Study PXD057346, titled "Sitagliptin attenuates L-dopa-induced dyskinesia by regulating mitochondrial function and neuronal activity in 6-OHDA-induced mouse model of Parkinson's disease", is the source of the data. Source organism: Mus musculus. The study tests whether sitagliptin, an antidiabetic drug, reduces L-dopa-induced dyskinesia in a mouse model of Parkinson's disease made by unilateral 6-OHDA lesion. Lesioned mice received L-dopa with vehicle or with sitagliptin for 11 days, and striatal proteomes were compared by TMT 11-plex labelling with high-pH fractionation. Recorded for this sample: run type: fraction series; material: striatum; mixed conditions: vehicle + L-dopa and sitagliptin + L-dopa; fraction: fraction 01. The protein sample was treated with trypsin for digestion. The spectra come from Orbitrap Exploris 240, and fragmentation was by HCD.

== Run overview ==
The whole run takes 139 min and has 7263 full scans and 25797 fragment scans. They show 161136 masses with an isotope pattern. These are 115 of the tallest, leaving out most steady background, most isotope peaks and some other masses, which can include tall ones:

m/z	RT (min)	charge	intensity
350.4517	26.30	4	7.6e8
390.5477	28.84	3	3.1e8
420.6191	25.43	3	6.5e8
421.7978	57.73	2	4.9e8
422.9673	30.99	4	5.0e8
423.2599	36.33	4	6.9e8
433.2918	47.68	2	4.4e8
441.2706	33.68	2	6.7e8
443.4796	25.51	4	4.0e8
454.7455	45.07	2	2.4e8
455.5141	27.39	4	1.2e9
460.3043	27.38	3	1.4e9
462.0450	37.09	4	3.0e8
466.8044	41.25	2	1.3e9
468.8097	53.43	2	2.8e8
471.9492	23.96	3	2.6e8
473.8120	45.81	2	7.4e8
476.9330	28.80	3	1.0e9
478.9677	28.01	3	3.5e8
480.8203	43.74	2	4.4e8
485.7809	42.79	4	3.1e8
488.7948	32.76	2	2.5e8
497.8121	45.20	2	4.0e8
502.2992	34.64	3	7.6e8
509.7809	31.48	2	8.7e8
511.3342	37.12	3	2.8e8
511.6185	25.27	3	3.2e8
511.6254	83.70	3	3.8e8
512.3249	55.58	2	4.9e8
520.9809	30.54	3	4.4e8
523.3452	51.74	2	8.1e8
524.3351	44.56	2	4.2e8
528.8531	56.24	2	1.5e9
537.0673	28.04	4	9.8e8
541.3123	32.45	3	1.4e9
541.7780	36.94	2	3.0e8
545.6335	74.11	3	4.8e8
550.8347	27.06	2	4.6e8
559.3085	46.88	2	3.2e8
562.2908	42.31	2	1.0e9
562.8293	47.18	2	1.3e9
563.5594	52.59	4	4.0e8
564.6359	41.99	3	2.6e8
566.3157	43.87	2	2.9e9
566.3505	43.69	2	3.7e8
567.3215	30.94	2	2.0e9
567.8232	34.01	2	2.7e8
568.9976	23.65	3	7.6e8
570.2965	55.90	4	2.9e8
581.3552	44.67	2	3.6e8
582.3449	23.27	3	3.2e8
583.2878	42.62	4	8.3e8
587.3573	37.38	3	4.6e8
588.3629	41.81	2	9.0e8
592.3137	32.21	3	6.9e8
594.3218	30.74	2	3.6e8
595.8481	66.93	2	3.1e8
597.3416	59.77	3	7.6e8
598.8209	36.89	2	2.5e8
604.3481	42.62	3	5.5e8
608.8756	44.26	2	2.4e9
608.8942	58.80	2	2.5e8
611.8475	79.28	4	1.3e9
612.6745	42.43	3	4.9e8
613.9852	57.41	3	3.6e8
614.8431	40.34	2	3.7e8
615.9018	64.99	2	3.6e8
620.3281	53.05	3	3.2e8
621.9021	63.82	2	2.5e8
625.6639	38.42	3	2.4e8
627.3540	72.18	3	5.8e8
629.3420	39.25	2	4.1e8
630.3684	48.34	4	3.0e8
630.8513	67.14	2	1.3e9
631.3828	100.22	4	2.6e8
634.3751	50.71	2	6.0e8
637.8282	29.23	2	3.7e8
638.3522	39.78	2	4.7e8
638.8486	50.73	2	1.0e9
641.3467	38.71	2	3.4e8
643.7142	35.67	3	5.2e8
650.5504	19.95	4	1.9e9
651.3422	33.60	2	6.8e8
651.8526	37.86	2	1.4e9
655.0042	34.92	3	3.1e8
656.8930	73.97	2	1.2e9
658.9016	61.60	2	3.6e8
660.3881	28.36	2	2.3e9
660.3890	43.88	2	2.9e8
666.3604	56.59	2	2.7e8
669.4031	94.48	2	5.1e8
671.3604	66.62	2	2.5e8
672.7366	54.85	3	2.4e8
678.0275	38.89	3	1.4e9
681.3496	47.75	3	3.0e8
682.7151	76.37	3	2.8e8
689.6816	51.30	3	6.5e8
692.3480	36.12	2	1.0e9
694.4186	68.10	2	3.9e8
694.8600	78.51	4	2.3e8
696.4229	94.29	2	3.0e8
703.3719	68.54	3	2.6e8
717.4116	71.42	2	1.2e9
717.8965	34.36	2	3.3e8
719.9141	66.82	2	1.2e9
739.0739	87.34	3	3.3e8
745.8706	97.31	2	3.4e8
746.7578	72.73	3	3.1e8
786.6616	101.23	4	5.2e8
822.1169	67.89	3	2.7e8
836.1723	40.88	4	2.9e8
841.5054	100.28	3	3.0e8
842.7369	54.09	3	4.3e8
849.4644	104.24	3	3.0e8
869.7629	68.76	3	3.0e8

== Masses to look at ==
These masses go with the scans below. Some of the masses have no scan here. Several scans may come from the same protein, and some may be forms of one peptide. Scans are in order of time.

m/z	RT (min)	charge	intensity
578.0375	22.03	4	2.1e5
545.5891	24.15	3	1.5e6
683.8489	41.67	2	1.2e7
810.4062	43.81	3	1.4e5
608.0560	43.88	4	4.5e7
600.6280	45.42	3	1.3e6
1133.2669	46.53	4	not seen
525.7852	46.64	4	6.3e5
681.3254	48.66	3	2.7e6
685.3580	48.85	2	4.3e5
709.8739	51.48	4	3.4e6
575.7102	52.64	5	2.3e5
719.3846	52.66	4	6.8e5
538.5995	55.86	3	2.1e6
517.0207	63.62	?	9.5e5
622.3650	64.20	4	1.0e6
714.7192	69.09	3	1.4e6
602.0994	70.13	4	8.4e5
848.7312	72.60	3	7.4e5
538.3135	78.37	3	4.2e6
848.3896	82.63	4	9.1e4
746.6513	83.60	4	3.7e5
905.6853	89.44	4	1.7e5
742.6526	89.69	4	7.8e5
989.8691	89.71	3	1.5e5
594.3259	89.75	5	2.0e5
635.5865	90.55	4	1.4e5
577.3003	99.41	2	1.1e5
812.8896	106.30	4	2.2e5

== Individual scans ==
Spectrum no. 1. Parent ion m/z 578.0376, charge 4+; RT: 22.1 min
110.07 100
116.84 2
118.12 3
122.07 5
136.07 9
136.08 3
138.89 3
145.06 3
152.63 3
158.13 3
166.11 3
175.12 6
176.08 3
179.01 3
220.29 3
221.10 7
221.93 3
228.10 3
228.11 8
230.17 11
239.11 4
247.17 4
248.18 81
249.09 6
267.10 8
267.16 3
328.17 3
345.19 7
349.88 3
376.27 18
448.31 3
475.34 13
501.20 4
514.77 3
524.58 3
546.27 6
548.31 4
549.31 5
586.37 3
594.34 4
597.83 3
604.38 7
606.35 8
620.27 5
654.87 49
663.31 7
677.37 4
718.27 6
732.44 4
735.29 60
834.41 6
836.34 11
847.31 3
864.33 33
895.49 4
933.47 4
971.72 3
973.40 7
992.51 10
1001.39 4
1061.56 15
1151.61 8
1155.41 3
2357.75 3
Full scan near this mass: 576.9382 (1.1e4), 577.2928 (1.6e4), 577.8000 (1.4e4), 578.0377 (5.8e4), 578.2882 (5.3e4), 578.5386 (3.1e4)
Peptide candidates: none found

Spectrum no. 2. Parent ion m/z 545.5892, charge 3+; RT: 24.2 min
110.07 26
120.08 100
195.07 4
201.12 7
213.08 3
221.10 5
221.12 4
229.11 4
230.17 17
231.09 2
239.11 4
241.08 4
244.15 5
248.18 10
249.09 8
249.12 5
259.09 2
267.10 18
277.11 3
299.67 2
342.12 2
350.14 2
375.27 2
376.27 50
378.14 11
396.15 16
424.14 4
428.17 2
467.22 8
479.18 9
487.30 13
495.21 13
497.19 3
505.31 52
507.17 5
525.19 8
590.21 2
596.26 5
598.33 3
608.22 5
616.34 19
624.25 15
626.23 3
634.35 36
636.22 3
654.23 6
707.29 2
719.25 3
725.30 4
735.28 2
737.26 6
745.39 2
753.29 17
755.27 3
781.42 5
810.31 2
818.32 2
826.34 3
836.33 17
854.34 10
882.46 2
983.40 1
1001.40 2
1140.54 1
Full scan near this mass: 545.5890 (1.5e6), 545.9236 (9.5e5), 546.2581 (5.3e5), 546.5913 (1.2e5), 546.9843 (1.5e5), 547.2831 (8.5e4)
Peptide candidates:
  VEEHEETFEEK[TMT6plex] (confidence 0.99)
Source protein: Neurofilament medium polypeptide (Nefm, P08553)
Annotated peaks: 376.27 [y1 +K[TMT6plex]] | 505.31 [y2 +E] | 634.35 [y3 +E] | 781.42 [y4 +F] | 882.46 [y5 +T] | 1140.54 [y7 +EE] | 229.11 [b2 +VE] | 495.21 [b4 +EH] | 624.25 [b5 +E] | 753.29 [b6 +E] | 854.34 [b7 +T] | 1001.40 [b8 +F] | 487.30 [y2-H2O] | 244.15 [y2-H2O++] | 616.34 [y3-H2O] | 735.28 [b6-H2O] | 836.33 [b7-H2O] | 983.40 [b8-H2O] | 201.12 [a2] | 467.22 [a4] | 596.26 [a5] | 725.30 [a6] | 826.34 [a7] | 213.08 [int(ET-H2O)] | 221.12 [int(TF-CO)] | 231.09 [int(ET)] | 239.11 [int(EH-CO)] | 241.08 [int(EE-H2O)] | 249.09 [int(EH-H2O)] | 249.12 [int(TF)] | 259.09 [int(EE)] | 267.10 [int(EH)] | 277.11 [int(FE)] | 378.14 [int(EEH-H2O)] | 396.15 [int(EEH)] | 497.19 [int(HEET)] | 525.19 [int(EEHE)] | 110.07 [Imm-H] | 120.08 [Imm-F] | 230.17 [whole tag]

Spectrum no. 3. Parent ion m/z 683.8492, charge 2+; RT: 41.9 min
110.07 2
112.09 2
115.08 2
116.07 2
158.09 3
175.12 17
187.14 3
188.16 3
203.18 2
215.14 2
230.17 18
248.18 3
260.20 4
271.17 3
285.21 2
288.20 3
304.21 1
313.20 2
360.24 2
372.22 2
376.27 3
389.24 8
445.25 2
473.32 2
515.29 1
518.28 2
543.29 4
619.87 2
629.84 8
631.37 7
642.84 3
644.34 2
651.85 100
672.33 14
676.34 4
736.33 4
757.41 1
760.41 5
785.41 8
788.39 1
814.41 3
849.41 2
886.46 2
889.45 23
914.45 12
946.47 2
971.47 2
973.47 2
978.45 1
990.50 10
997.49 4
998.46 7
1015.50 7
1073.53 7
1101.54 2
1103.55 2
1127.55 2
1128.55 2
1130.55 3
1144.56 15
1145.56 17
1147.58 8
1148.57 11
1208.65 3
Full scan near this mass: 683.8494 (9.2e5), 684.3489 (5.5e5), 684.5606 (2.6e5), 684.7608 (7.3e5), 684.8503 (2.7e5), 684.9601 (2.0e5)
Peptide candidates:
  [TMT6plex]-M[Oxidation]TEELETLR (confidence 0.99)
Source protein: Serine/threonine-protein kinase MRCK beta (Cdc42bpb, Q7TT50)
Annotated peaks: 175.12 [y1 +R] | 288.20 [y2 +L] | 389.24 [y3 +T] | 518.28 [y4 +E] | 631.37 [y5 +L] | 760.41 [y6 +E] | 889.45 [y7 +E] | 990.50 [y8 +T] | 736.33 [b4] | 849.41 [b5 +L] | 978.45 [b6 +E] | 158.09 [y1-NH3] | 271.17 [y2-NH3] | 372.22 [y3-NH3] | 973.47 [y8-NH3] | 543.29 [b3-CH4SO] | 672.33 [b4-CH4SO] | 785.41 [b5-CH4SO] | 914.45 [b6-CH4SO] | 1015.50 [b7-CH4SO] | 651.85 [precursor-CH4SO++] | 112.09 [Imm-R-NH3] | 230.17 [whole tag]

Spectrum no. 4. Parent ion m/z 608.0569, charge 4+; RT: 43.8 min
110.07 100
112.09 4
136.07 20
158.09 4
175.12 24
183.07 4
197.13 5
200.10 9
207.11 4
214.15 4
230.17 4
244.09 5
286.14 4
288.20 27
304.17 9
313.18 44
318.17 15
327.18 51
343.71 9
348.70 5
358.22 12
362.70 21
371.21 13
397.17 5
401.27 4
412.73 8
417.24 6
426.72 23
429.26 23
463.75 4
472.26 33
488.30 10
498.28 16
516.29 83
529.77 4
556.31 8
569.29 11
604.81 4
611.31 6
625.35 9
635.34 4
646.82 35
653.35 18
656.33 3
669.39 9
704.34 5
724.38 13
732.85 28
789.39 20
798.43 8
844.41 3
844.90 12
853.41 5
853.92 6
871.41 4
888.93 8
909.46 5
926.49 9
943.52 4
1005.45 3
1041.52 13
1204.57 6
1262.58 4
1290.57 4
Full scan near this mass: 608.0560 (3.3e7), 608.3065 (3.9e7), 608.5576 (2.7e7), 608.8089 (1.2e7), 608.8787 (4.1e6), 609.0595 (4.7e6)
Peptide candidates:
  [TMT6plex]-QASHAQLGDAYDQEIRELR (confidence 0.99)
Source protein: Neurofilament medium polypeptide (Nefm, P08553)
Annotated peaks: 175.12 [y1 +R] | 288.20 [y2 +L] | 417.24 [y3 +E] | 343.71 [y5++ +IR] | 943.52 [y7 +QE] | 472.26 [y7++] | 529.77 [y8++ +D] | 611.31 [y9++ +Y] | 646.82 [y10++ +A] | 704.34 [y11++ +D] | 732.85 [y12++ +G] | 789.39 [y13++ +L] | 853.41 [y14++ +Q] | 888.93 [y15++ +A] | 358.22 [b1 +[TMT6plex]-Q] | 429.26 [b2 +A] | 516.29 [b3 +S] | 653.35 [b4 +H] | 327.18 [b4++] | 724.38 [b5 +A] | 362.70 [b5++] | 426.72 [b6++ +Q] | 569.29 [b9++ +LGD] | 604.81 [b10++ +A] | 158.09 [y1-NH3] | 556.31 [y4-NH3] | 669.39 [y5-NH3] | 798.43 [y6-NH3] | 926.49 [y7-NH3] | 463.75 [y7-NH3++] | 1041.52 [y8-NH3] | 1204.57 [y9-NH3] | 844.41 [y14-H2O++] | 844.90 [y14-NH3++] | 498.28 [b3-H2O] | 635.34 [b4-H2O] | 318.17 [b4-H2O++] | 401.27 [a2] | 488.30 [a3] | 625.35 [a4] | 200.10 [int(AQ)] | 244.09 [int(DQ)] | 286.14 [int(LGD)] | 313.18 [int(AQL)] | 110.07 [Imm-H] | 112.09 [Imm-R-NH3] | 136.07 [Imm-Y] | 230.17 [whole tag] | 853.92 [y14++ 13C]

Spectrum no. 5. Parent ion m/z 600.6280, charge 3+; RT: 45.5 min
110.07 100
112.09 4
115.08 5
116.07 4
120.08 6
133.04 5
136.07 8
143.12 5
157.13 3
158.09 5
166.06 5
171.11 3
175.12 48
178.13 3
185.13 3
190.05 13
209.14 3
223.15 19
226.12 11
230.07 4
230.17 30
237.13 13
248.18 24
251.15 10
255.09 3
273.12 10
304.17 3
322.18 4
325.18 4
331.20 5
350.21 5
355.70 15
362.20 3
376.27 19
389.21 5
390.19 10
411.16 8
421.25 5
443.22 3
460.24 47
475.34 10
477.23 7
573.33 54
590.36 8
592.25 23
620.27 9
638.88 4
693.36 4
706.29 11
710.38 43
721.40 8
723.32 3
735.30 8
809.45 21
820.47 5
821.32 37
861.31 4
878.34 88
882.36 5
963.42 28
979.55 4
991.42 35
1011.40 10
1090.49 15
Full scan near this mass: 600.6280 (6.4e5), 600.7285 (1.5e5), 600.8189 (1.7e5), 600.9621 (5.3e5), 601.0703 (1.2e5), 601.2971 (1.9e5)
Peptide candidates:
  [TMT6plex]-C[Carbamidomethyl]SDNDGIVHIAVDR (confidence 0.99)
Source protein: Inner nuclear membrane protein Man1 (Lemd3, Q9WU40)
Annotated peaks: 175.12 [y1 +R] | 389.21 [y3 +VD] | 460.24 [y4 +A] | 573.33 [y5 +I] | 710.38 [y6 +H] | 355.70 [y6++] | 809.45 [y7 +V] | 979.55 [y9 +GI] | 390.19 [b1 +[TMT6plex]-C[Carbamidomethyl]] | 477.23 [b2 +S] | 592.25 [b3 +D] | 706.29 [b4 +N] | 821.32 [b5 +D] | 878.34 [b6 +G] | 991.42 [b7 +I] | 1090.49 [b8 +V] | 158.09 [y1-NH3] | 273.12 [y2-NH3] | 443.22 [y4-NH3] | 693.36 [y6-NH3] | 861.31 [b6-NH3] | 362.20 [a1] | 963.42 [a7] | 143.12 [int(GI-CO)] | 157.13 [int(IA-CO)] | 171.11 [int(GI)] | 185.13 [int(IA)] | 209.14 [int(VH-CO)] | 223.15 [int(HI-CO)] | 230.07 [int(DN)] | 237.13 [int(VH)] | 251.15 [int(HI)] | 322.18 [int(HIA)] | 350.21 [int(IVH)] | 421.25 [int(VHIA)] | 110.07 [Imm-H] | 112.09 [Imm-R-NH3] | 133.04 [Imm-C(cam)] | 230.17 [whole tag]

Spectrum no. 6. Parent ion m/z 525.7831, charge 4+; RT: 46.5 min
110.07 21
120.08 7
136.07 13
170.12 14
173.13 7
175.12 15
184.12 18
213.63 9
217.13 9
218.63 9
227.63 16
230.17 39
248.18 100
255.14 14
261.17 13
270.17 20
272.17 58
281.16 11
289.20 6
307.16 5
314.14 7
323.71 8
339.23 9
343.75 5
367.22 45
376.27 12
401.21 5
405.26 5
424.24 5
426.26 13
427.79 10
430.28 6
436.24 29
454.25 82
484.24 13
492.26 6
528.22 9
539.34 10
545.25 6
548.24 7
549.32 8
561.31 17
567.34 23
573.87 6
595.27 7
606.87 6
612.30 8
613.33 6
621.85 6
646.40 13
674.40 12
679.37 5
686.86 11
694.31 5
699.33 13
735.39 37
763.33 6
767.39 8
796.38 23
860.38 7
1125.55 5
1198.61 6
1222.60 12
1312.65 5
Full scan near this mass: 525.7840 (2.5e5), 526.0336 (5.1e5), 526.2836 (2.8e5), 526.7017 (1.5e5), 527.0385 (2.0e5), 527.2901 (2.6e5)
Peptide candidates: no reliable match

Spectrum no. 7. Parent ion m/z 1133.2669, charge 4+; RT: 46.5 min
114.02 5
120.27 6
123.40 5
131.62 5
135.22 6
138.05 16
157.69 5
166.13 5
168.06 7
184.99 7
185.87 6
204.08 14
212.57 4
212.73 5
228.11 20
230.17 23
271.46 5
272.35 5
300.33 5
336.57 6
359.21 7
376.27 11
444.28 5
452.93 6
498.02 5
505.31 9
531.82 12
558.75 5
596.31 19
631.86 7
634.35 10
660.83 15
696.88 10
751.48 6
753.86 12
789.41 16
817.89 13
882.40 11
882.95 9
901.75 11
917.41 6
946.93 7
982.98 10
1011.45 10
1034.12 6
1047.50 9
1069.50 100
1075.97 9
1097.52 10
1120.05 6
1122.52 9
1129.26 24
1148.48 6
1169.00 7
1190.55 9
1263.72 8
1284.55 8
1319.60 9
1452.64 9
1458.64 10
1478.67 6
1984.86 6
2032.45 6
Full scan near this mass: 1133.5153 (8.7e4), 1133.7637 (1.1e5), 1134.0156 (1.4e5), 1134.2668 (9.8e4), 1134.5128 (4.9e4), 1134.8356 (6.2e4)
Peptide candidates:
  [TMT6plex]-EGSSEK[TMT6plex]DEGEQEEEEGETEAEGEGEEAEAK[TMT6plex]EEK[TMT6plex] (confidence 0.99)
Source protein: Neurofilament medium polypeptide (Nefm, P08553)
Annotated peaks: 376.27 [y1 +K[TMT6plex]] | 505.31 [y2 +E] | 634.35 [y3 +E] | 531.82 [y5++ +AK[TMT6plex]] | 631.86 [y7++ +AE] | 789.41 [y10++ +GEE] | 1097.52 [y16++] | 1190.55 [y18++ +GE] | 1319.60 [y20++ +EE] | 359.21 [b1 +[TMT6plex]-E] | 596.31 [b7++] | 660.83 [b8++ +E] | 753.86 [b10++ +GE] | 817.89 [b11++ +Q] | 882.40 [b12++ +E] | 946.93 [b13++ +E] | 1011.45 [b14++ +E] | 1075.97 [b15++ +E] | 1169.00 [b17++ +GE] | 230.17 [whole tag]

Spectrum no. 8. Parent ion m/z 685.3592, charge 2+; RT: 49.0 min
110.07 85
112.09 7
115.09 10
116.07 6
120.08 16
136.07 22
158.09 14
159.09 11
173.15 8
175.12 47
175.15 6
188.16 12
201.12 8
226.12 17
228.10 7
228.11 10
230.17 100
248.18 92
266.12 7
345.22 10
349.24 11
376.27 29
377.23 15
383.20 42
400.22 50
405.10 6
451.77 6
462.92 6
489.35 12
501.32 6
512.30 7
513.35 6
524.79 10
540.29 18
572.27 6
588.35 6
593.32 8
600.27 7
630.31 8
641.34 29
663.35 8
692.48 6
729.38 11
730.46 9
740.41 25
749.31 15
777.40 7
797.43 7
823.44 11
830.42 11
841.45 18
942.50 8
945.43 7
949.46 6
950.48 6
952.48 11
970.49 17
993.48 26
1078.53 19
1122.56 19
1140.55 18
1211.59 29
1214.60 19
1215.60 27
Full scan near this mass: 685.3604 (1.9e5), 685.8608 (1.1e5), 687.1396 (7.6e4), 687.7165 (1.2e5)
Peptide candidates:
  [TMT6plex]-FYTVTEPQR (confidence 0.99)
Source protein: Ribosomal protein S6 kinase delta-1 (Rps6kc1, Q8BLK9)
Annotated peaks: 175.12 [y1 +R] | 400.22 [y3 +PQ] | 630.31 [y5 +TE] | 729.38 [y6 +V] | 830.42 [y7 +T] | 993.48 [y8 +Y] | 377.23 [b1 +[TMT6plex]-F] | 540.29 [b2 +Y] | 641.34 [b3 +T] | 740.41 [b4 +V] | 841.45 [b5 +T] | 970.49 [b6 +E] | 158.09 [y1-NH3] | 383.20 [y3-NH3] | 823.44 [b5-H2O] | 952.48 [b6-H2O] | 349.24 [a1] | 512.30 [a2] | 942.50 [a6] | 112.09 [Imm-R-NH3] | 120.08 [Imm-F] | 136.07 [Imm-Y] | 230.17 [whole tag]

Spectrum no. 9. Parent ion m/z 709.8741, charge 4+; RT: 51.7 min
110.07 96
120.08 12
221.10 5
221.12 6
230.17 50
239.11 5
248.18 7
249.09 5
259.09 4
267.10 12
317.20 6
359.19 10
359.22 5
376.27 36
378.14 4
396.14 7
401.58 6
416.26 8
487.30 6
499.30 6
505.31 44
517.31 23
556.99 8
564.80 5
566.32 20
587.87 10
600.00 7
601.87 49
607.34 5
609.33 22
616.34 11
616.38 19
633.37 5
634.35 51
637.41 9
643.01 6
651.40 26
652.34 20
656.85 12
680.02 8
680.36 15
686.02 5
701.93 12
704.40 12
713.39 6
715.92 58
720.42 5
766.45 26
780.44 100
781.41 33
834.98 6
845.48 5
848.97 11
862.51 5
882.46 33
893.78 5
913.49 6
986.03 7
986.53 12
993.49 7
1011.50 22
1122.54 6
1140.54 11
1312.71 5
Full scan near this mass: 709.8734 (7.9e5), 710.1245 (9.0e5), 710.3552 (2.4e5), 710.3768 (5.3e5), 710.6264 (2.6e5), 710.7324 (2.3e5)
Against scan 2, this peptide measures about 1201.72 Da heavier. The peaks in common include that scan's y1, y2, y3, y4, y5 and y7.
Peptide candidates:
  [TMT6plex]-SVTVTQK[TMT6plex]VEEHEETFEEK[TMT6plex] (confidence 0.99)
Source protein: Neurofilament medium polypeptide (Nefm, P08553)
Annotated peaks: 376.27 [y1 +K[TMT6plex]] | 505.31 [y2 +E] | 634.35 [y3 +E] | 781.41 [y4 +F] | 882.46 [y5 +T] | 1011.50 [y6 +E] | 1140.54 [y7 +E] | 317.20 [b1 +[TMT6plex]-S] | 416.26 [b2 +V] | 517.31 [b3 +T] | 616.38 [b4 +V] | 845.48 [b6 +TQ] | 601.87 [b7++ +K[TMT6plex]] | 651.40 [b8++ +V] | 715.92 [b9++ +E] | 780.44 [b10++ +E] | 848.97 [b11++ +H] | 566.32 [b11+++] | 913.49 [b12++ +E] | 609.33 [b12+++] | 652.34 [b13+++ +E] | 686.02 [b14+++ +T] | 487.30 [y2-H2O] | 616.34 [y3-H2O] | 993.49 [y6-H2O] | 1122.54 [y7-H2O] | 499.30 [b3-H2O] | 239.11 [int(EH-CO)] | 249.09 [int(EH-H2O)] | 259.09 [int(EE)] | 267.10 [int(EH)] | 378.14 [int(EEH-H2O)] | 396.14 [int(EEH)] | 110.07 [Imm-H] | 120.08 [Imm-F] | 230.17 [whole tag]

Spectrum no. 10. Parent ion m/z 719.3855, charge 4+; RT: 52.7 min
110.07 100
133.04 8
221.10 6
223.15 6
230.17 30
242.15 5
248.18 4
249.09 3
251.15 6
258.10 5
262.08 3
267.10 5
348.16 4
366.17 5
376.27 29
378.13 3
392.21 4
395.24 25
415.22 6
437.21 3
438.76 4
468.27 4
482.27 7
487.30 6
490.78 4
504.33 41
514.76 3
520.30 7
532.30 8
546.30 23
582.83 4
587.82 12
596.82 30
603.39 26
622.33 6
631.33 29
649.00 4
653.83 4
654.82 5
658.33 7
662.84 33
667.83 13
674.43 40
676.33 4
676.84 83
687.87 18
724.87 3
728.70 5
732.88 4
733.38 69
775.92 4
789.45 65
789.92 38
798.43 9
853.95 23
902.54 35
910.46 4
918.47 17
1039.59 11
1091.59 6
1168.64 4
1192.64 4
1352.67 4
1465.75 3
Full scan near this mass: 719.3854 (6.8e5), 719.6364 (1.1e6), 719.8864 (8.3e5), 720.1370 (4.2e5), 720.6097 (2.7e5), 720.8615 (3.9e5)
Peptide candidates:
  [TMT6plex]-K[TMT6plex]SDSSQTC[Carbamidomethyl]LLQEHLDAVQK[TMT6plex] (confidence 0.99)
Source protein: Serine/threonine-protein kinase 32A (Stk32a, Q8BGW6)
Annotated peaks: 376.27 [y1 +K[TMT6plex]] | 504.33 [y2 +Q] | 603.39 [y3 +V] | 674.43 [y4 +A] | 789.45 [y5 +D] | 902.54 [y6 +L] | 1039.59 [y7 +H] | 520.30 [y7++] | 1168.64 [y8 +E] | 395.24 [b3++ +[TMT6plex]-K[TMT6plex]SD] | 438.76 [b4++ +S] | 482.27 [b5++ +S] | 1091.59 [b6 +Q] | 546.30 [b6++] | 1192.64 [b7 +T] | 596.82 [b7++] | 1352.67 [b8 +C[Carbamidomethyl]] | 676.84 [b8++] | 1465.75 [b9 +L] | 733.38 [b9++] | 789.92 [b10++ +L] | 853.95 [b11++ +Q] | 918.47 [b12++ +E] | 658.33 [b13+++ +H] | 487.30 [y2-NH3] | 587.82 [b7-H2O++] | 667.83 [b8-H2O++] | 724.87 [b9-NH3++] | 223.15 [int(HL-CO)] | 242.15 [int(LQ)] | 249.09 [int(EH-H2O)] | 251.15 [int(HL)] | 258.10 [int(QE)] | 262.08 [int(TC[Carbamidomethyl])] | 267.10 [int(EH)] | 366.17 [int(HLD)] | 437.21 [int(HLDA)] | 110.07 [Imm-H] | 133.04 [Imm-C(cam)] | 230.17 [whole tag]

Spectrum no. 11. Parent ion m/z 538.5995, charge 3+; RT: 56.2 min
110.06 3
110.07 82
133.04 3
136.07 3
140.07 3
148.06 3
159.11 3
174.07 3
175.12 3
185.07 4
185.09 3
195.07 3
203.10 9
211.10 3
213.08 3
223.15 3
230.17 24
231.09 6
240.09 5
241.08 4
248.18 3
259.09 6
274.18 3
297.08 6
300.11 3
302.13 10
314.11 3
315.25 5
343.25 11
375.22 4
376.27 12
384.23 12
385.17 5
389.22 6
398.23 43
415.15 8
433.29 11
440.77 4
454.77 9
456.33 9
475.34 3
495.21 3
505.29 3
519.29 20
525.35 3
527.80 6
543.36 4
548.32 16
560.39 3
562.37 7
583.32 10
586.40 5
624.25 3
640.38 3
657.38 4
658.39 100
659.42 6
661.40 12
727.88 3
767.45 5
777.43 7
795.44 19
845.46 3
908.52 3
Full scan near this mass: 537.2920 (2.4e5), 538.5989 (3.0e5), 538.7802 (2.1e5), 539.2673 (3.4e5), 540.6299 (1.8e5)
Peptide candidates:
  [TMT6plex]-LLSDHIEQM[Oxidation]AT[Dehydrated]E (confidence 0.85)
Source protein: Uncharacterized protein KIAA0513 (Kiaa0513, Q8R0A7)
Annotated peaks: 148.06 [y1 +E] | 231.09 [y2 +T[Dehydrated]] | 302.13 [y3 +A] | 343.25 [b1 +[TMT6plex]-L] | 456.33 [b2 +L] | 543.36 [b3 +S] | 658.39 [b4 +D] | 795.44 [b5 +H] | 398.23 [b5++] | 908.52 [b6 +I] | 454.77 [b6++] | 519.29 [b7++ +E] | 583.32 [b8++ +Q] | 213.08 [y2-H2O] | 385.17 [y4-CH4SO] | 525.35 [b3-H2O] | 640.38 [b4-H2O] | 777.43 [b5-H2O] | 389.22 [b5-H2O++] | 315.25 [a1] | 767.45 [a5] | 495.21 [int(DHIE)] | 110.07 [Imm-H] | 230.17 [whole tag]

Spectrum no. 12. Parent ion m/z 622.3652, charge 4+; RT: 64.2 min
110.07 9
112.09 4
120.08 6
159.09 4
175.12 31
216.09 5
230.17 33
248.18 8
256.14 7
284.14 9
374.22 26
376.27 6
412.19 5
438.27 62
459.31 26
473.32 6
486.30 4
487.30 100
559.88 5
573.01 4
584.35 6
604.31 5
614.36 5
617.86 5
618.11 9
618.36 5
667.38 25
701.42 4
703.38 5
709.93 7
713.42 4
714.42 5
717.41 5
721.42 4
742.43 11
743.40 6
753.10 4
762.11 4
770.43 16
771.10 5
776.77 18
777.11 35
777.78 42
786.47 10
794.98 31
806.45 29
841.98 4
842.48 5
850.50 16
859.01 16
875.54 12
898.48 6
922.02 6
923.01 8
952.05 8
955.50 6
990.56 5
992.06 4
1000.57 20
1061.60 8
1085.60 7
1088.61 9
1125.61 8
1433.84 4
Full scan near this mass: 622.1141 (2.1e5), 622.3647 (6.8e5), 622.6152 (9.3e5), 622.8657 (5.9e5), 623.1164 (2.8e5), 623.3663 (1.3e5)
Peptide candidates:
  [TMT6plex]-GSLPWQGLK[TMT6plex]ADTLK[TMT6plex]ER (confidence 0.99)
Source protein: Casein kinase I isoform gamma-3 (Csnk1g3, Q8C4X2) (or a close relative)
Annotated peaks: 175.12 [y1 +R] | 875.54 [y5] | 438.27 [y5++] | 990.56 [y6 +D] | 1061.60 [y7 +A] | 709.93 [y8++ +K[TMT6plex]] | 794.98 [y10++ +GL] | 859.01 [y11++ +Q] | 573.01 [y11+++] | 952.05 [y12++ +W] | 1000.57 [y13++ +P] | 667.38 [y13+++] | 374.22 [b2 +[TMT6plex]-GS] | 487.30 [b3 +L] | 584.35 [b4 +P] | 770.43 [b5 +W] | 898.48 [b6 +Q] | 955.50 [b7 +G] | 713.42 [b9++ +LK[TMT6plex]] | 806.45 [b11++ +AD] | 786.47 [y10-NH3++] | 850.50 [y11-NH3++] | 992.06 [y13-NH3++] | 459.31 [a3] | 742.43 [a5] | 617.86 [precursor-H2O++++] | 618.11 [precursor-NH3++++] | 256.14 [int(PW-CO)] | 284.14 [int(PW)] | 412.19 [int(PWQ)] | 701.42 [int(TLK[TMT6plex]E)] | 112.09 [Imm-R-NH3] | 159.09 [Imm-W] | 230.17 [whole tag] | 618.36 [precursor-NH3++++ 13C]

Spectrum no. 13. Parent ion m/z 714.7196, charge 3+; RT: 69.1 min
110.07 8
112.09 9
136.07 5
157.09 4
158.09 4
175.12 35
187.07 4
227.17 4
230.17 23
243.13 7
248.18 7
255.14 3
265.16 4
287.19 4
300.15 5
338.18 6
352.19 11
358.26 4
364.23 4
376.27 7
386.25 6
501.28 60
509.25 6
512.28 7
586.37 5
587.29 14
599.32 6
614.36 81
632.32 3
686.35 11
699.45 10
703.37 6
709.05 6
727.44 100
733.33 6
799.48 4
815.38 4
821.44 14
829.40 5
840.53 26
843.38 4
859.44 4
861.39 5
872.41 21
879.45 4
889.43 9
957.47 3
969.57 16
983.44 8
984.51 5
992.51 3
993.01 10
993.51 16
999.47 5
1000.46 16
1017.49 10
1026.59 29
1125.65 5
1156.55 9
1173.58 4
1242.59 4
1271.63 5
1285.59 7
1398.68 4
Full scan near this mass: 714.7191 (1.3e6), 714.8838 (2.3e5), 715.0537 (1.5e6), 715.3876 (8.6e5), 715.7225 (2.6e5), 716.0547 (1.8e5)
Peptide candidates:
  [TMT6plex]-GVDLLLEGVQGESSPTRR (confidence 0.99)
Source protein: Ribosomal protein S6 kinase delta-1 (Rps6kc1, Q8BLK9)
Annotated peaks: 175.12 [y1 +R] | 265.16 [y4++ +PTR] | 703.37 [y6 +SS] | 352.19 [y6++] | 889.43 [y8 +GE] | 1017.49 [y9 +Q] | 509.25 [y9++] | 1173.58 [y11 +GV] | 587.29 [y11++] | 821.44 [y15++] | 287.19 [b1 +[TMT6plex]-G] | 386.25 [b2 +V] | 501.28 [b3 +D] | 614.36 [b4 +L] | 727.44 [b5 +L] | 840.53 [b6 +L] | 969.57 [b7 +E] | 1026.59 [b8 +G] | 1125.65 [b9 +V] | 984.51 [b17++] | 158.09 [y1-NH3] | 512.28 [y4-NH3] | 599.32 [y5-NH3] | 686.35 [y6-NH3] | 815.38 [y7-NH3] | 872.41 [y8-NH3] | 999.47 [y9-H2O] | 1000.46 [y9-NH3] | 1156.55 [y11-NH3] | 1285.59 [y12-NH3] | 1398.68 [y13-NH3] | 358.26 [a2] | 586.37 [a4] | 699.45 [a5] | 709.05 [precursor-NH3+++] | 157.09 [int(GV)] | 187.07 [int(EG)] | 227.17 [int(LL)] | 243.13 [int(LE)] | 300.15 [int(LEG)] | 112.09 [Imm-R-NH3] | 230.17 [whole tag]

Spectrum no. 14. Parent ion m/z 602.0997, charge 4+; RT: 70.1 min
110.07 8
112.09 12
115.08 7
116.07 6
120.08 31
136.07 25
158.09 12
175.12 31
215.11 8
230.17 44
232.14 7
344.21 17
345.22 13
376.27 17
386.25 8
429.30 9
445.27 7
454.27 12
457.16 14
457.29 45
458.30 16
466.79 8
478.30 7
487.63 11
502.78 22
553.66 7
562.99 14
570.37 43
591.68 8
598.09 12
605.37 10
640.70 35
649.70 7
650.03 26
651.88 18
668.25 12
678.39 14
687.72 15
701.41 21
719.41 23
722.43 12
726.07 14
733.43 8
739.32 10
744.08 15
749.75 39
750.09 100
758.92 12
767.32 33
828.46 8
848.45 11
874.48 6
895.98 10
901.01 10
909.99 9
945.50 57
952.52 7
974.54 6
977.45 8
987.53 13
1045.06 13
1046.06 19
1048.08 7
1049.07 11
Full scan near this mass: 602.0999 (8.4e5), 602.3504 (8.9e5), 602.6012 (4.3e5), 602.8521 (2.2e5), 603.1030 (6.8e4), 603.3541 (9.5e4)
Peptide candidates:
  [TMT6plex]-NLIYRDVK[TMT6plex]PENFLIGR (confidence 0.99)
Source protein: Casein kinase I isoform gamma-3 (Csnk1g3, Q8C4X2) (or a close relative)
Annotated peaks: 175.12 [y1 +R] | 232.14 [y2 +G] | 345.22 [y3 +I] | 458.30 [y4 +L] | 605.37 [y5 +F] | 719.41 [y6 +N] | 848.45 [y7 +E] | 945.50 [y8 +P] | 651.88 [y9++ +K[TMT6plex]] | 701.41 [y10++ +V] | 758.92 [y11++ +D] | 344.21 [b1 +[TMT6plex]-N] | 457.29 [b2 +L] | 570.37 [b3 +I] | 733.43 [b4 +Y] | 445.27 [b5++ +R] | 502.78 [b6++ +D] | 487.63 [b8+++ +VK[TMT6plex]] | 562.99 [b10+++ +PE] | 901.01 [b11++ +N] | 974.54 [b12++ +F] | 650.03 [b12+++] | 687.72 [b13+++ +L] | 158.09 [y1-NH3] | 215.11 [y2-NH3] | 828.46 [y12-NH3++] | 909.99 [y13-NH3++] | 987.53 [b6-NH3] | 722.43 [b8-NH3++] | 429.30 [a2] | 112.09 [Imm-R-NH3] | 120.08 [Imm-F] | 136.07 [Imm-Y] | 230.17 [whole tag]

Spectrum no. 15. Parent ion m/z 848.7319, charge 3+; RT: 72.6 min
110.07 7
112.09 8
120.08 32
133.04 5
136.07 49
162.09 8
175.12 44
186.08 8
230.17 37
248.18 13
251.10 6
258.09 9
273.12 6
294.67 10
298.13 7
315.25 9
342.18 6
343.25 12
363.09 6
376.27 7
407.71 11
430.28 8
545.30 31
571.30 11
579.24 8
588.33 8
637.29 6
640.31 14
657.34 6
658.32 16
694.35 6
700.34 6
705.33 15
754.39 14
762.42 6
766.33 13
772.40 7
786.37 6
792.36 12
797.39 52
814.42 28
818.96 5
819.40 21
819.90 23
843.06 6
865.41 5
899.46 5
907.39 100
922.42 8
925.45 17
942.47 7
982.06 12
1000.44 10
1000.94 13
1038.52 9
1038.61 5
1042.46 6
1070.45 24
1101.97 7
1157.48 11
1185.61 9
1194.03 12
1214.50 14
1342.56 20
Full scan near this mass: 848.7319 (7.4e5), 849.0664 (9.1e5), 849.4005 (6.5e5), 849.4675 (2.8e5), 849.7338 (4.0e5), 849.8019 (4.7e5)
Peptide candidates:
  [TMT6plex]-LSDC[Carbamidomethyl]SDYSGQFLQPEAWRR (confidence 0.99)
Source protein: Voltage-dependent calcium channel gamma-7 subunit (Cacng7, P62956)
Annotated peaks: 175.12 [y1 +R] | 588.33 [y4 +AWR] | 294.67 [y4++] | 814.42 [y6 +PE] | 407.71 [y6++] | 942.47 [y7 +Q] | 694.35 [y11++] | 819.40 [y13++ +YS] | 1000.44 [y16++ +C[Carbamidomethyl]SD] | 343.25 [b1 +[TMT6plex]-L] | 430.28 [b2 +S] | 545.30 [b3 +D] | 705.33 [b4 +C[Carbamidomethyl]] | 792.36 [b5 +S] | 907.39 [b6 +D] | 1070.45 [b7 +Y] | 1157.48 [b8 +S] | 1214.50 [b9 +G] | 1342.56 [b10 +Q] | 571.30 [y4-NH3] | 700.34 [y5-NH3] | 797.39 [y6-NH3] | 925.45 [y7-NH3] | 1038.52 [y8-NH3] | 1185.61 [y9-NH3] | 657.34 [y10-NH3++] | 315.25 [a1] | 1042.46 [a7] | 843.06 [precursor-NH3+++] | 186.08 [int(GQ)] | 251.10 [int(YS)] | 273.12 [int(SGQ)] | 298.13 [int(PEA)] | 363.09 [int(SDC[Carbamidomethyl])] | 640.31 [int(PEAWR)] | 112.09 [Imm-R-NH3] | 120.08 [Imm-F] | 133.04 [Imm-C(cam)] | 136.07 [Imm-Y] | 230.17 [whole tag] | 819.90 [y13++ 13C] | 1000.94 [y16++ 13C]

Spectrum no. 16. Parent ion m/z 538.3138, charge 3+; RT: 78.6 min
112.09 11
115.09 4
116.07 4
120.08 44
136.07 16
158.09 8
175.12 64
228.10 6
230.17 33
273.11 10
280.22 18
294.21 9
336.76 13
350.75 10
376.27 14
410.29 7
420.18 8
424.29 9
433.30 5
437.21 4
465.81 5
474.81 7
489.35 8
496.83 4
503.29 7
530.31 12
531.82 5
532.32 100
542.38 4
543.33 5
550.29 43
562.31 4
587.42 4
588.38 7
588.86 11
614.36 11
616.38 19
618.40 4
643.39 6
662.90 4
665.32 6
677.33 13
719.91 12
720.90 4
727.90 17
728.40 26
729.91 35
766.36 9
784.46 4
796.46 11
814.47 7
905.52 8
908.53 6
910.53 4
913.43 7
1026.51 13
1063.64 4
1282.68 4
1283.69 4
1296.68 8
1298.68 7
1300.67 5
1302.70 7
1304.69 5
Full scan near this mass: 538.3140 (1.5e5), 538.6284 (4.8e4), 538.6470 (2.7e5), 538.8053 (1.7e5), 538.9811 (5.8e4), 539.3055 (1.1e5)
Peptide candidates:
  [TMT6plex]-K[TMT6plex]LFTDLFDR (confidence 0.99)
Source protein: Casein kinase I isoform gamma-3 (Csnk1g3, Q8C4X2) (or a close relative)
Annotated peaks: 175.12 [y1 +R] | 437.21 [y3 +FD] | 550.29 [y4 +L] | 665.32 [y5 +D] | 766.36 [y6 +T] | 913.43 [y7 +F] | 1026.51 [y8 +L] | 587.42 [b1 +[TMT6plex]-K[TMT6plex]] | 294.21 [b1++] | 350.75 [b2++ +L] | 424.29 [b3++ +F] | 474.81 [b4++ +T] | 1063.64 [b5 +D] | 532.32 [b5++] | 588.86 [b6++ +L] | 719.91 [b8++ +FD] | 158.09 [y1-NH3] | 273.11 [y2-NH3] | 420.18 [y3-NH3] | 465.81 [b4-H2O++] | 112.09 [Imm-R-NH3] | 120.08 [Imm-F] | 230.17 [whole tag]

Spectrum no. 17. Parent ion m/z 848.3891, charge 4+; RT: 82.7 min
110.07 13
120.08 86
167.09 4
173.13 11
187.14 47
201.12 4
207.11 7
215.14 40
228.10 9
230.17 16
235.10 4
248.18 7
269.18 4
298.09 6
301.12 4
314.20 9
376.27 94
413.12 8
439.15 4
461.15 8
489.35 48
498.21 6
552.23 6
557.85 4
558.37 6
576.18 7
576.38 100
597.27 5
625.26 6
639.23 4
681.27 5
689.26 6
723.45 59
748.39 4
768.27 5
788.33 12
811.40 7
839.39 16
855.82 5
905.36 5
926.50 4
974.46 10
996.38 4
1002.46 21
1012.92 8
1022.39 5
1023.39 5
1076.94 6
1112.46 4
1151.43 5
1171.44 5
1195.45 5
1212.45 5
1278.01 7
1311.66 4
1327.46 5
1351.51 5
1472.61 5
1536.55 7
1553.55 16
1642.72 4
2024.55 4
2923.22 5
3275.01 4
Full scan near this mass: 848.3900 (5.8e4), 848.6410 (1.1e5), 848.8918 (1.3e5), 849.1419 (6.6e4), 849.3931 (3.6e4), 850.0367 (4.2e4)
Peptide candidates:
  TLVLDC[Carbamidomethyl]HYPEDEIGHEDEAESDIFSIK[TMT6plex] (confidence 0.90)
Source protein: Complement component 1 Q subcomponent-binding protein, mitochondrial (C1qbp, O35658)
Annotated peaks: 376.27 [y1 +K[TMT6plex]] | 489.35 [y2 +I] | 576.38 [y3 +S] | 723.45 [y4 +F] | 215.14 [b2 +TL] | 314.20 [b3 +V] | 839.39 [b7] | 1002.46 [b8 +Y] | 1472.61 [b12] | 1642.72 [b14 +IG] | 1076.94 [b18++] | 1112.46 [b19++ +A] | 1278.01 [b22++ +ESD] | 558.37 [y3-H2O] | 187.14 [a2] | 811.40 [a7] | 974.46 [a8] | 173.13 [int(SI-CO)] | 201.12 [int(SI)] | 207.11 [int(FS-CO)] | 235.10 [int(FS)] | 298.09 [int(C[Carbamidomethyl]H)] | 301.12 [int(HY)] | 413.12 [int(DC[Carbamidomethyl]H)] | 439.15 [int(GHED)] | 461.15 [int(C[Carbamidomethyl]HY)] | 576.18 [int(DC[Carbamidomethyl]HY)] | 110.07 [Imm-H] | 120.08 [Imm-F] | 230.17 [whole tag]

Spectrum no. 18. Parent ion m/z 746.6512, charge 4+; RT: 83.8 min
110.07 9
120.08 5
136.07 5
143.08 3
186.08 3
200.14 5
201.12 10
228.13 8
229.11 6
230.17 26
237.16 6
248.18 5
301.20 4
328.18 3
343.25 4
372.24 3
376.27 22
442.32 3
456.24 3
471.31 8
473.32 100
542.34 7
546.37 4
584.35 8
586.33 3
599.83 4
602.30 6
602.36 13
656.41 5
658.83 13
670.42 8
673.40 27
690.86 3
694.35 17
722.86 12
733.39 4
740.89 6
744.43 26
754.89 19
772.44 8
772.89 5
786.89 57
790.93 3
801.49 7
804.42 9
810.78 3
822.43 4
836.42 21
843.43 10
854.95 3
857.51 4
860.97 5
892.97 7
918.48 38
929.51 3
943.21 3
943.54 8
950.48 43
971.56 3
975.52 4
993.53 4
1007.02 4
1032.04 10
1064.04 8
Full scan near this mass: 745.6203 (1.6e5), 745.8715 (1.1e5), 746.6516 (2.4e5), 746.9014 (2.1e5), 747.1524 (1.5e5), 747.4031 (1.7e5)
Peptide candidates:
  [TMT6plex]-AAVAGEDGRM[Oxidation]IAGQVLDINLAAEPK[TMT6plex] (confidence 0.99)
Source protein: Heterogeneous nuclear ribonucleoproteins C1/C2 (Hnrnpc, Q9Z204)
Annotated peaks: 376.27 [y1 +K[TMT6plex]] | 473.32 [y2 +P] | 237.16 [y2++] | 602.36 [y3 +E] | 673.40 [y4 +A] | 744.43 [y5 +A] | 857.51 [y6 +L] | 971.56 [y7 +N] | 301.20 [b1 +[TMT6plex]-A] | 372.24 [b2 +A] | 471.31 [b3 +V] | 542.34 [b4 +A] | 843.43 [b7 +GED] | 602.30 [b10++ +GRM[Oxidation]] | 658.83 [b11++ +I] | 694.35 [b12++ +A] | 722.86 [b13++ +G] | 786.89 [b14++ +Q] | 836.42 [b15++ +V] | 892.97 [b16++ +L] | 950.48 [b17++ +D] | 1007.02 [b18++ +I] | 1064.04 [b19++ +N] | 584.35 [y3-H2O] | 143.08 [int(AA)] | 186.08 [int(GQ)] | 200.14 [int(QV-CO)] | 201.12 [int(LD-CO)] | 228.13 [int(QV)] | 229.11 [int(LD)] | 328.18 [int(VLD)] | 456.24 [int(QVLD)] | 230.17 [whole tag]

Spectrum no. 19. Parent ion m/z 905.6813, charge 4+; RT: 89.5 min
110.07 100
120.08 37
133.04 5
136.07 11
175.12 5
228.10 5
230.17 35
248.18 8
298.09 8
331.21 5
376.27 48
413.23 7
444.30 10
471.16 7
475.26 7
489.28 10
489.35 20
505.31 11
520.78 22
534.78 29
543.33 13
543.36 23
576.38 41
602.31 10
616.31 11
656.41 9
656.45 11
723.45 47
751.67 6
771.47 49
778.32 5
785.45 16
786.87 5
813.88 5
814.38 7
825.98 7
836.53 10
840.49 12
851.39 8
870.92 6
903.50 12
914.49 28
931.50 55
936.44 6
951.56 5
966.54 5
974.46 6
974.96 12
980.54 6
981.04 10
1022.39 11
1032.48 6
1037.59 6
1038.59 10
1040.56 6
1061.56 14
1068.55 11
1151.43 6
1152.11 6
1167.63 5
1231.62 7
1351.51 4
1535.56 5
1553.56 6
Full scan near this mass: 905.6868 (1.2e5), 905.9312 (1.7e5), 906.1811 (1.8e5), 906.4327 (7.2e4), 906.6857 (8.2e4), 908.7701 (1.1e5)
Compared with scan 17, this peptide measures about 229.17 Da heavier. The peaks in common include scan 17's y1, y2, y3 and y4. Shifted by that mass: scan 17's b2 to 444.30, b3 to 543.36, b7 to 1068.55, b8 to 1231.62.
Peptide candidates:
  [TMT6plex]-TLVLDC[Carbamidomethyl]HYPEDEIGHEDEAESDIFSIK[TMT6plex] (confidence 0.99)
Source protein: Complement component 1 Q subcomponent-binding protein, mitochondrial (C1qbp, O35658)
Annotated peaks: 376.27 [y1 +K[TMT6plex]] | 489.35 [y2 +I] | 576.38 [y3 +S] | 723.45 [y4 +F] | 836.53 [y5 +I] | 951.56 [y6 +D] | 1038.59 [y7 +S] | 1167.63 [y8 +E] | 331.21 [b1 +[TMT6plex]-T] | 444.30 [b2 +L] | 543.36 [b3 +V] | 656.45 [b4 +L] | 771.47 [b5 +D] | 931.50 [b6 +C[Carbamidomethyl]] | 1068.55 [b7 +H] | 534.78 [b7++] | 1231.62 [b8 +Y] | 616.31 [b8++] | 786.87 [b11++ +PED] | 851.39 [b12++ +E] | 936.44 [b14++ +IG] | 751.67 [b17+++ +HED] | 903.50 [a6] | 1040.56 [a7] | 298.09 [int(C[Carbamidomethyl]H)] | 471.16 [int(PEDE)] | 110.07 [Imm-H] | 120.08 [Imm-F] | 133.04 [Imm-C(cam)] | 136.07 [Imm-Y] | 230.17 [whole tag]

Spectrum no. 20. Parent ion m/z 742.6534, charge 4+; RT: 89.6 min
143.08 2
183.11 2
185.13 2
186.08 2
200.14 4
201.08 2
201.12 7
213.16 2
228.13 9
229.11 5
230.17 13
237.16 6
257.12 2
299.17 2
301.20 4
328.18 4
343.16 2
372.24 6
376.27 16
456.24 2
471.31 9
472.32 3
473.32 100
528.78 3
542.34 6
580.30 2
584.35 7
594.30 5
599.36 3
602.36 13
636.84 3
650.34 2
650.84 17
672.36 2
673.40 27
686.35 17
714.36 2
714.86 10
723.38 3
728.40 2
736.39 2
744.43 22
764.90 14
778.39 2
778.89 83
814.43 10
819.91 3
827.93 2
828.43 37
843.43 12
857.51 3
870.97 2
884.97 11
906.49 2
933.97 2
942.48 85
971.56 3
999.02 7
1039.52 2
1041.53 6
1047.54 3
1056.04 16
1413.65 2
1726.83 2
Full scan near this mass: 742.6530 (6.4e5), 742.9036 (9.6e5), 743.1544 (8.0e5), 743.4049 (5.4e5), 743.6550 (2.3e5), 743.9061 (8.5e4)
Relative to scan 18, this peptide measures about 15.99 Da lighter. The peaks in common include scan 18's y1, y2, y2++, y3, y4, y5, y6 and y7. Moved by the same mass, divided by the ion's charge: that scan's b10++ to 594.30, b11++ to 650.84, b12++ to 686.35, b13++ to 714.86, b14++ to 778.89.
Peptide candidates:
  [TMT6plex]-AAVAGEDGRMIAGQVLDINLAAEPK[TMT6plex] (confidence 0.99)
Source protein: Heterogeneous nuclear ribonucleoproteins C1/C2 (Hnrnpc, Q9Z204)
Annotated peaks: 376.27 [y1 +K[TMT6plex]] | 473.32 [y2 +P] | 237.16 [y2++] | 602.36 [y3 +E] | 673.40 [y4 +A] | 744.43 [y5 +A] | 857.51 [y6 +L] | 971.56 [y7 +N] | 301.20 [b1 +[TMT6plex]-A] | 372.24 [b2 +A] | 471.31 [b3 +V] | 542.34 [b4 +A] | 599.36 [b5 +G] | 728.40 [b6 +E] | 843.43 [b7 +D] | 528.78 [b9++ +GR] | 594.30 [b10++ +M] | 650.84 [b11++ +I] | 686.35 [b12++ +A] | 714.86 [b13++ +G] | 778.89 [b14++ +Q] | 828.43 [b15++ +V] | 884.97 [b16++ +L] | 942.48 [b17++ +D] | 999.02 [b18++ +I] | 1056.04 [b19++ +N] | 584.35 [y3-H2O] | 1039.52 [b9-NH3] | 819.91 [b15-NH3++] | 933.97 [b17-NH3++] | 1047.54 [b19-NH3++] | 143.08 [int(AA)] | 185.13 [int(IA)] | 186.08 [int(GQ)] | 200.14 [int(QV-CO)] | 201.08 [int(AE)] | 201.12 [int(LD-CO)] | 213.16 [int(VL)] | 228.13 [int(QV)] | 229.11 [int(LD)] | 257.12 [int(AGQ)] | 299.17 [int(NLA)] | 328.18 [int(VLD)] | 343.16 [int(DIN)] | 456.24 [int(QVLD)] | 230.17 [whole tag]

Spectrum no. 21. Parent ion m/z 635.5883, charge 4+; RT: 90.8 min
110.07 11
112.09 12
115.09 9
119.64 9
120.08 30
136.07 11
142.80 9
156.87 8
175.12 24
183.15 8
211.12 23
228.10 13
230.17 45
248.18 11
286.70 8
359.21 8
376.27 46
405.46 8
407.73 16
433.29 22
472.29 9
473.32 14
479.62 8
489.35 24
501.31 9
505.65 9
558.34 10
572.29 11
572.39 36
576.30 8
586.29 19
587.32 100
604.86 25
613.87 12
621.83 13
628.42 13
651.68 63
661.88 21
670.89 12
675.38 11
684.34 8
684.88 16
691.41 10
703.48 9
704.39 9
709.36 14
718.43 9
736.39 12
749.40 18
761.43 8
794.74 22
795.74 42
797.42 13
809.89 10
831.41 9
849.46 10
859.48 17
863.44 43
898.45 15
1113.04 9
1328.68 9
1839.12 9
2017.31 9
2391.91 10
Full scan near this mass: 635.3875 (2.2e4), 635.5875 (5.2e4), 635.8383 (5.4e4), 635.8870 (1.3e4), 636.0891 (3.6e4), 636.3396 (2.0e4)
Peptide candidates:
  [TMT6plex]-ELN[Deamidated]ARPMEVFMC[Carbamidomethyl]SVLK[TMT6plex]R (confidence 0.99)
Source protein: small monomeric GTPase (Sar1a, Q99JZ4)
Annotated peaks: 175.12 [y1 +R] | 684.88 [y9++] | 749.40 [y10++ +E] | 863.44 [y12++ +PM] | 651.68 [y14+++ +AR] | 359.21 [b1 +[TMT6plex]-E] | 472.29 [b2 +L] | 587.32 [b3 +N[Deamidated]] | 407.73 [b5++ +AR] | 586.29 [b8++ +PME] | 709.36 [b10++ +VF] | 628.42 [y3-NH3] | 797.42 [b5-NH3] | 112.09 [Imm-R-NH3] | 120.08 [Imm-F] | 230.17 [whole tag]

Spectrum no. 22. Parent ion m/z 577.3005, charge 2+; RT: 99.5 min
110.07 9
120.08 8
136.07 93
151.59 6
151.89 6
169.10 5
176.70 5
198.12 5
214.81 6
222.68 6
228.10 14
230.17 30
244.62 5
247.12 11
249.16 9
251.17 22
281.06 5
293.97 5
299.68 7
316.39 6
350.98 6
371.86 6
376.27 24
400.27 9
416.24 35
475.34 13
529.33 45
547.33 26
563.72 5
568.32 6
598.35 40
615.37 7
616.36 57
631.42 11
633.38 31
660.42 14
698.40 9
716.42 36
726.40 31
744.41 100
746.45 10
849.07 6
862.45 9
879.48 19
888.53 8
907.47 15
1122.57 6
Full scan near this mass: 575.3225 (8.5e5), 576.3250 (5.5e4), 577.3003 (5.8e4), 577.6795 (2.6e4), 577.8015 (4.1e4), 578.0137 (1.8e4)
Peptide candidates:
  [TMT6plex]-WLSQYID (confidence 0.95)
Source protein: small monomeric GTPase (Sar1a, Q99JZ4)
Annotated peaks: 247.12 [y2 +ID] | 416.24 [b1 +[TMT6plex]-W] | 529.33 [b2 +L] | 616.36 [b3 +S] | 744.41 [b4 +Q] | 907.47 [b5 +Y] | 598.35 [b3-H2O] | 726.40 [b4-H2O] | 716.42 [a4] | 879.48 [a5] | 136.07 [Imm-Y] | 230.17 [whole tag]

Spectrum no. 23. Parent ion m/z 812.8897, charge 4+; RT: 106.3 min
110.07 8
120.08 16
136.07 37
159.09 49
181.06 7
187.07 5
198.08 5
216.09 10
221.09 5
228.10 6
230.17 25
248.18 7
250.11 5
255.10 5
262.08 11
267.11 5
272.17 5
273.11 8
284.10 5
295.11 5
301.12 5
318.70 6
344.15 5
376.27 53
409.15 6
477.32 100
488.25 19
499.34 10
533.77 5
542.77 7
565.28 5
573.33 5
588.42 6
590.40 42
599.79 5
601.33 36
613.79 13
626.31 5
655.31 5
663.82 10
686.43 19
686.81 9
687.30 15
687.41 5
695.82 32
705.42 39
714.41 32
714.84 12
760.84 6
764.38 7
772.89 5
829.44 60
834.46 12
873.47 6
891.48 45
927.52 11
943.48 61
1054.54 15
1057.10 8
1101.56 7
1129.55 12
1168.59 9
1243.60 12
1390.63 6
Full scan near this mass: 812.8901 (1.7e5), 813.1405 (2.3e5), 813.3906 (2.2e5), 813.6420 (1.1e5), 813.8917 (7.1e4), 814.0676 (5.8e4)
Peptide candidates:
  [TMT6plex]-EEILDNWNM[Oxidation]FVGSQATNYGEDLTK[TMT6plex] (confidence 0.99)
Source protein: Reticulocalbin-1 (Rcn1, Q05186)
Annotated peaks: 376.27 [y1 +K[TMT6plex]] | 477.32 [y2 +T] | 590.40 [y3 +L] | 705.42 [y4 +D] | 834.46 [y5 +E] | 891.48 [y6 +G] | 1054.54 [y7 +Y] | 1168.59 [y8 +N] | 488.25 [b2 +[TMT6plex]-EE] | 601.33 [b3 +I] | 714.41 [b4 +L] | 829.44 [b5 +D] | 943.48 [b6 +N] | 1129.55 [b7 +W] | 1243.60 [b8 +N] | 1390.63 [b9 +M[Oxidation]] | 687.41 [y4-H2O] | 873.47 [y6-H2O] | 626.31 [y9-H2O++] | 573.33 [a3] | 1101.56 [a7] | 187.07 [int(GE)] | 198.08 [int(SQ-H2O)] | 216.09 [int(SQ)] | 221.09 [int(YG)] | 255.10 [int(GSQ-H2O)] | 262.08 [int(NM[Oxidation])] | 267.11 [int(M[Oxidation]F-CO)] | 273.11 [int(GSQ)] | 295.11 [int(M[Oxidation]F)] | 301.12 [int(NW)] | 344.15 [int(GSQA)] | 409.15 [int(NM[Oxidation]F)] | 120.08 [Imm-F] | 136.07 [Imm-Y] | 159.09 [Imm-W] | 230.17 [whole tag]

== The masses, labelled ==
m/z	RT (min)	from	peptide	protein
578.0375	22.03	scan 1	unassigned	-
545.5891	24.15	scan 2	VEEHEETFEEK[TMT6plex]	Nefm
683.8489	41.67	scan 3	[TMT6plex]-M[Oxidation]TEELETLR	Cdc42bpb
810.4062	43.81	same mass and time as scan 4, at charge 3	[TMT6plex]-QASHAQLGDAYDQEIRELR	Nefm
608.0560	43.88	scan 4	[TMT6plex]-QASHAQLGDAYDQEIRELR	Nefm
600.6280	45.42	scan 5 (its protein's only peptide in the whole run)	[TMT6plex]-C[Carbamidomethyl]SDNDGIVHIAVDR	Lemd3 (rests on one peptide)
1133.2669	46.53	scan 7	[TMT6plex]-EGSSEK[TMT6plex]DEGEQEEEEGETEAEGEGEEAEAK[TMT6plex]EEK[TMT6plex]	Nefm
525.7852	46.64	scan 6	unassigned	-
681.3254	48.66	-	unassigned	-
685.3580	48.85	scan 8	[TMT6plex]-FYTVTEPQR	Rps6kc1
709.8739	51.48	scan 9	[TMT6plex]-SVTVTQK[TMT6plex]VEEHEETFEEK[TMT6plex]	Nefm
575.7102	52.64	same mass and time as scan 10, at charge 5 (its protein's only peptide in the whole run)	[TMT6plex]-K[TMT6plex]SDSSQTC[Carbamidomethyl]LLQEHLDAVQK[TMT6plex]	Stk32a (rests on one peptide)
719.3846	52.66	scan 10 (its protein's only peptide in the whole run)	[TMT6plex]-K[TMT6plex]SDSSQTC[Carbamidomethyl]LLQEHLDAVQK[TMT6plex]	Stk32a (rests on one peptide)
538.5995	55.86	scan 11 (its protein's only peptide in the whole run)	[TMT6plex]-LLSDHIEQM[Oxidation]AT[Dehydrated]E	Kiaa0513 (rests on one peptide)
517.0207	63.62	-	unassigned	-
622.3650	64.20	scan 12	[TMT6plex]-GSLPWQGLK[TMT6plex]ADTLK[TMT6plex]ER	Csnk1g3 (or a close relative)
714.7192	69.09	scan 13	[TMT6plex]-GVDLLLEGVQGESSPTRR	Rps6kc1
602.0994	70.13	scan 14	[TMT6plex]-NLIYRDVK[TMT6plex]PENFLIGR	Csnk1g3 (or a close relative)
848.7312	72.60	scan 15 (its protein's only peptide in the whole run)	[TMT6plex]-LSDC[Carbamidomethyl]SDYSGQFLQPEAWRR	Cacng7 (rests on one peptide)
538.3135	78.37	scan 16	[TMT6plex]-K[TMT6plex]LFTDLFDR	Csnk1g3 (or a close relative)
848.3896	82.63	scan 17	TLVLDC[Carbamidomethyl]HYPEDEIGHEDEAESDIFSIK[TMT6plex]	C1qbp
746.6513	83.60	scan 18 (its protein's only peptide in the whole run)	[TMT6plex]-AAVAGEDGRM[Oxidation]IAGQVLDINLAAEPK[TMT6plex]	Hnrnpc (rests on one peptide)
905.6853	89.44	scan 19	[TMT6plex]-TLVLDC[Carbamidomethyl]HYPEDEIGHEDEAESDIFSIK[TMT6plex]	C1qbp
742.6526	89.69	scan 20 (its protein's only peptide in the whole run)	[TMT6plex]-AAVAGEDGRMIAGQVLDINLAAEPK[TMT6plex]	Hnrnpc (rests on one peptide)
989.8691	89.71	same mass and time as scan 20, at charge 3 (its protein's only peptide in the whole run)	[TMT6plex]-AAVAGEDGRMIAGQVLDINLAAEPK[TMT6plex]	Hnrnpc (rests on one peptide)
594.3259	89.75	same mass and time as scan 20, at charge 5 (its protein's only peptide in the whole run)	[TMT6plex]-AAVAGEDGRMIAGQVLDINLAAEPK[TMT6plex]	Hnrnpc (rests on one peptide)
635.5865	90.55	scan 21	[TMT6plex]-ELN[Deamidated]ARPMEVFMC[Carbamidomethyl]SVLK[TMT6plex]R	Sar1a
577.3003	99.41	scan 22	[TMT6plex]-WLSQYID	Sar1a
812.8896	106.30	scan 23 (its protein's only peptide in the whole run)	[TMT6plex]-EEILDNWNM[Oxidation]FVGSQATNYGEDLTK[TMT6plex]	Rcn1 (rests on one peptide)

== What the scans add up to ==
- Scans 2, 4, 7 and 9: 4 peptides of Neurofilament medium polypeptide (Nefm, P08553). These scans cover residues 138-156, 548-580 and 808-825 of its 848 residues.
- Scans 8 and 13: 2 peptides of Ribosomal protein S6 kinase delta-1 (Rps6kc1, Q8BLK9). These scans cover residues 14-22 and 268-285 of its 1056 residues.
- Scans 12, 14 and 16: 3 peptides of Casein kinase I isoform gamma-3 (Csnk1g3, Q8C4X2). These scans cover residues 157-172, 245-260 and 307-315 of its 424 residues. Each could also come from a close relative.
- Scans 21 and 22: 2 peptides of small monomeric GTPase (Sar1a, Q99JZ4). These scans cover residues 167-183 and 192-198 of its 198 residues.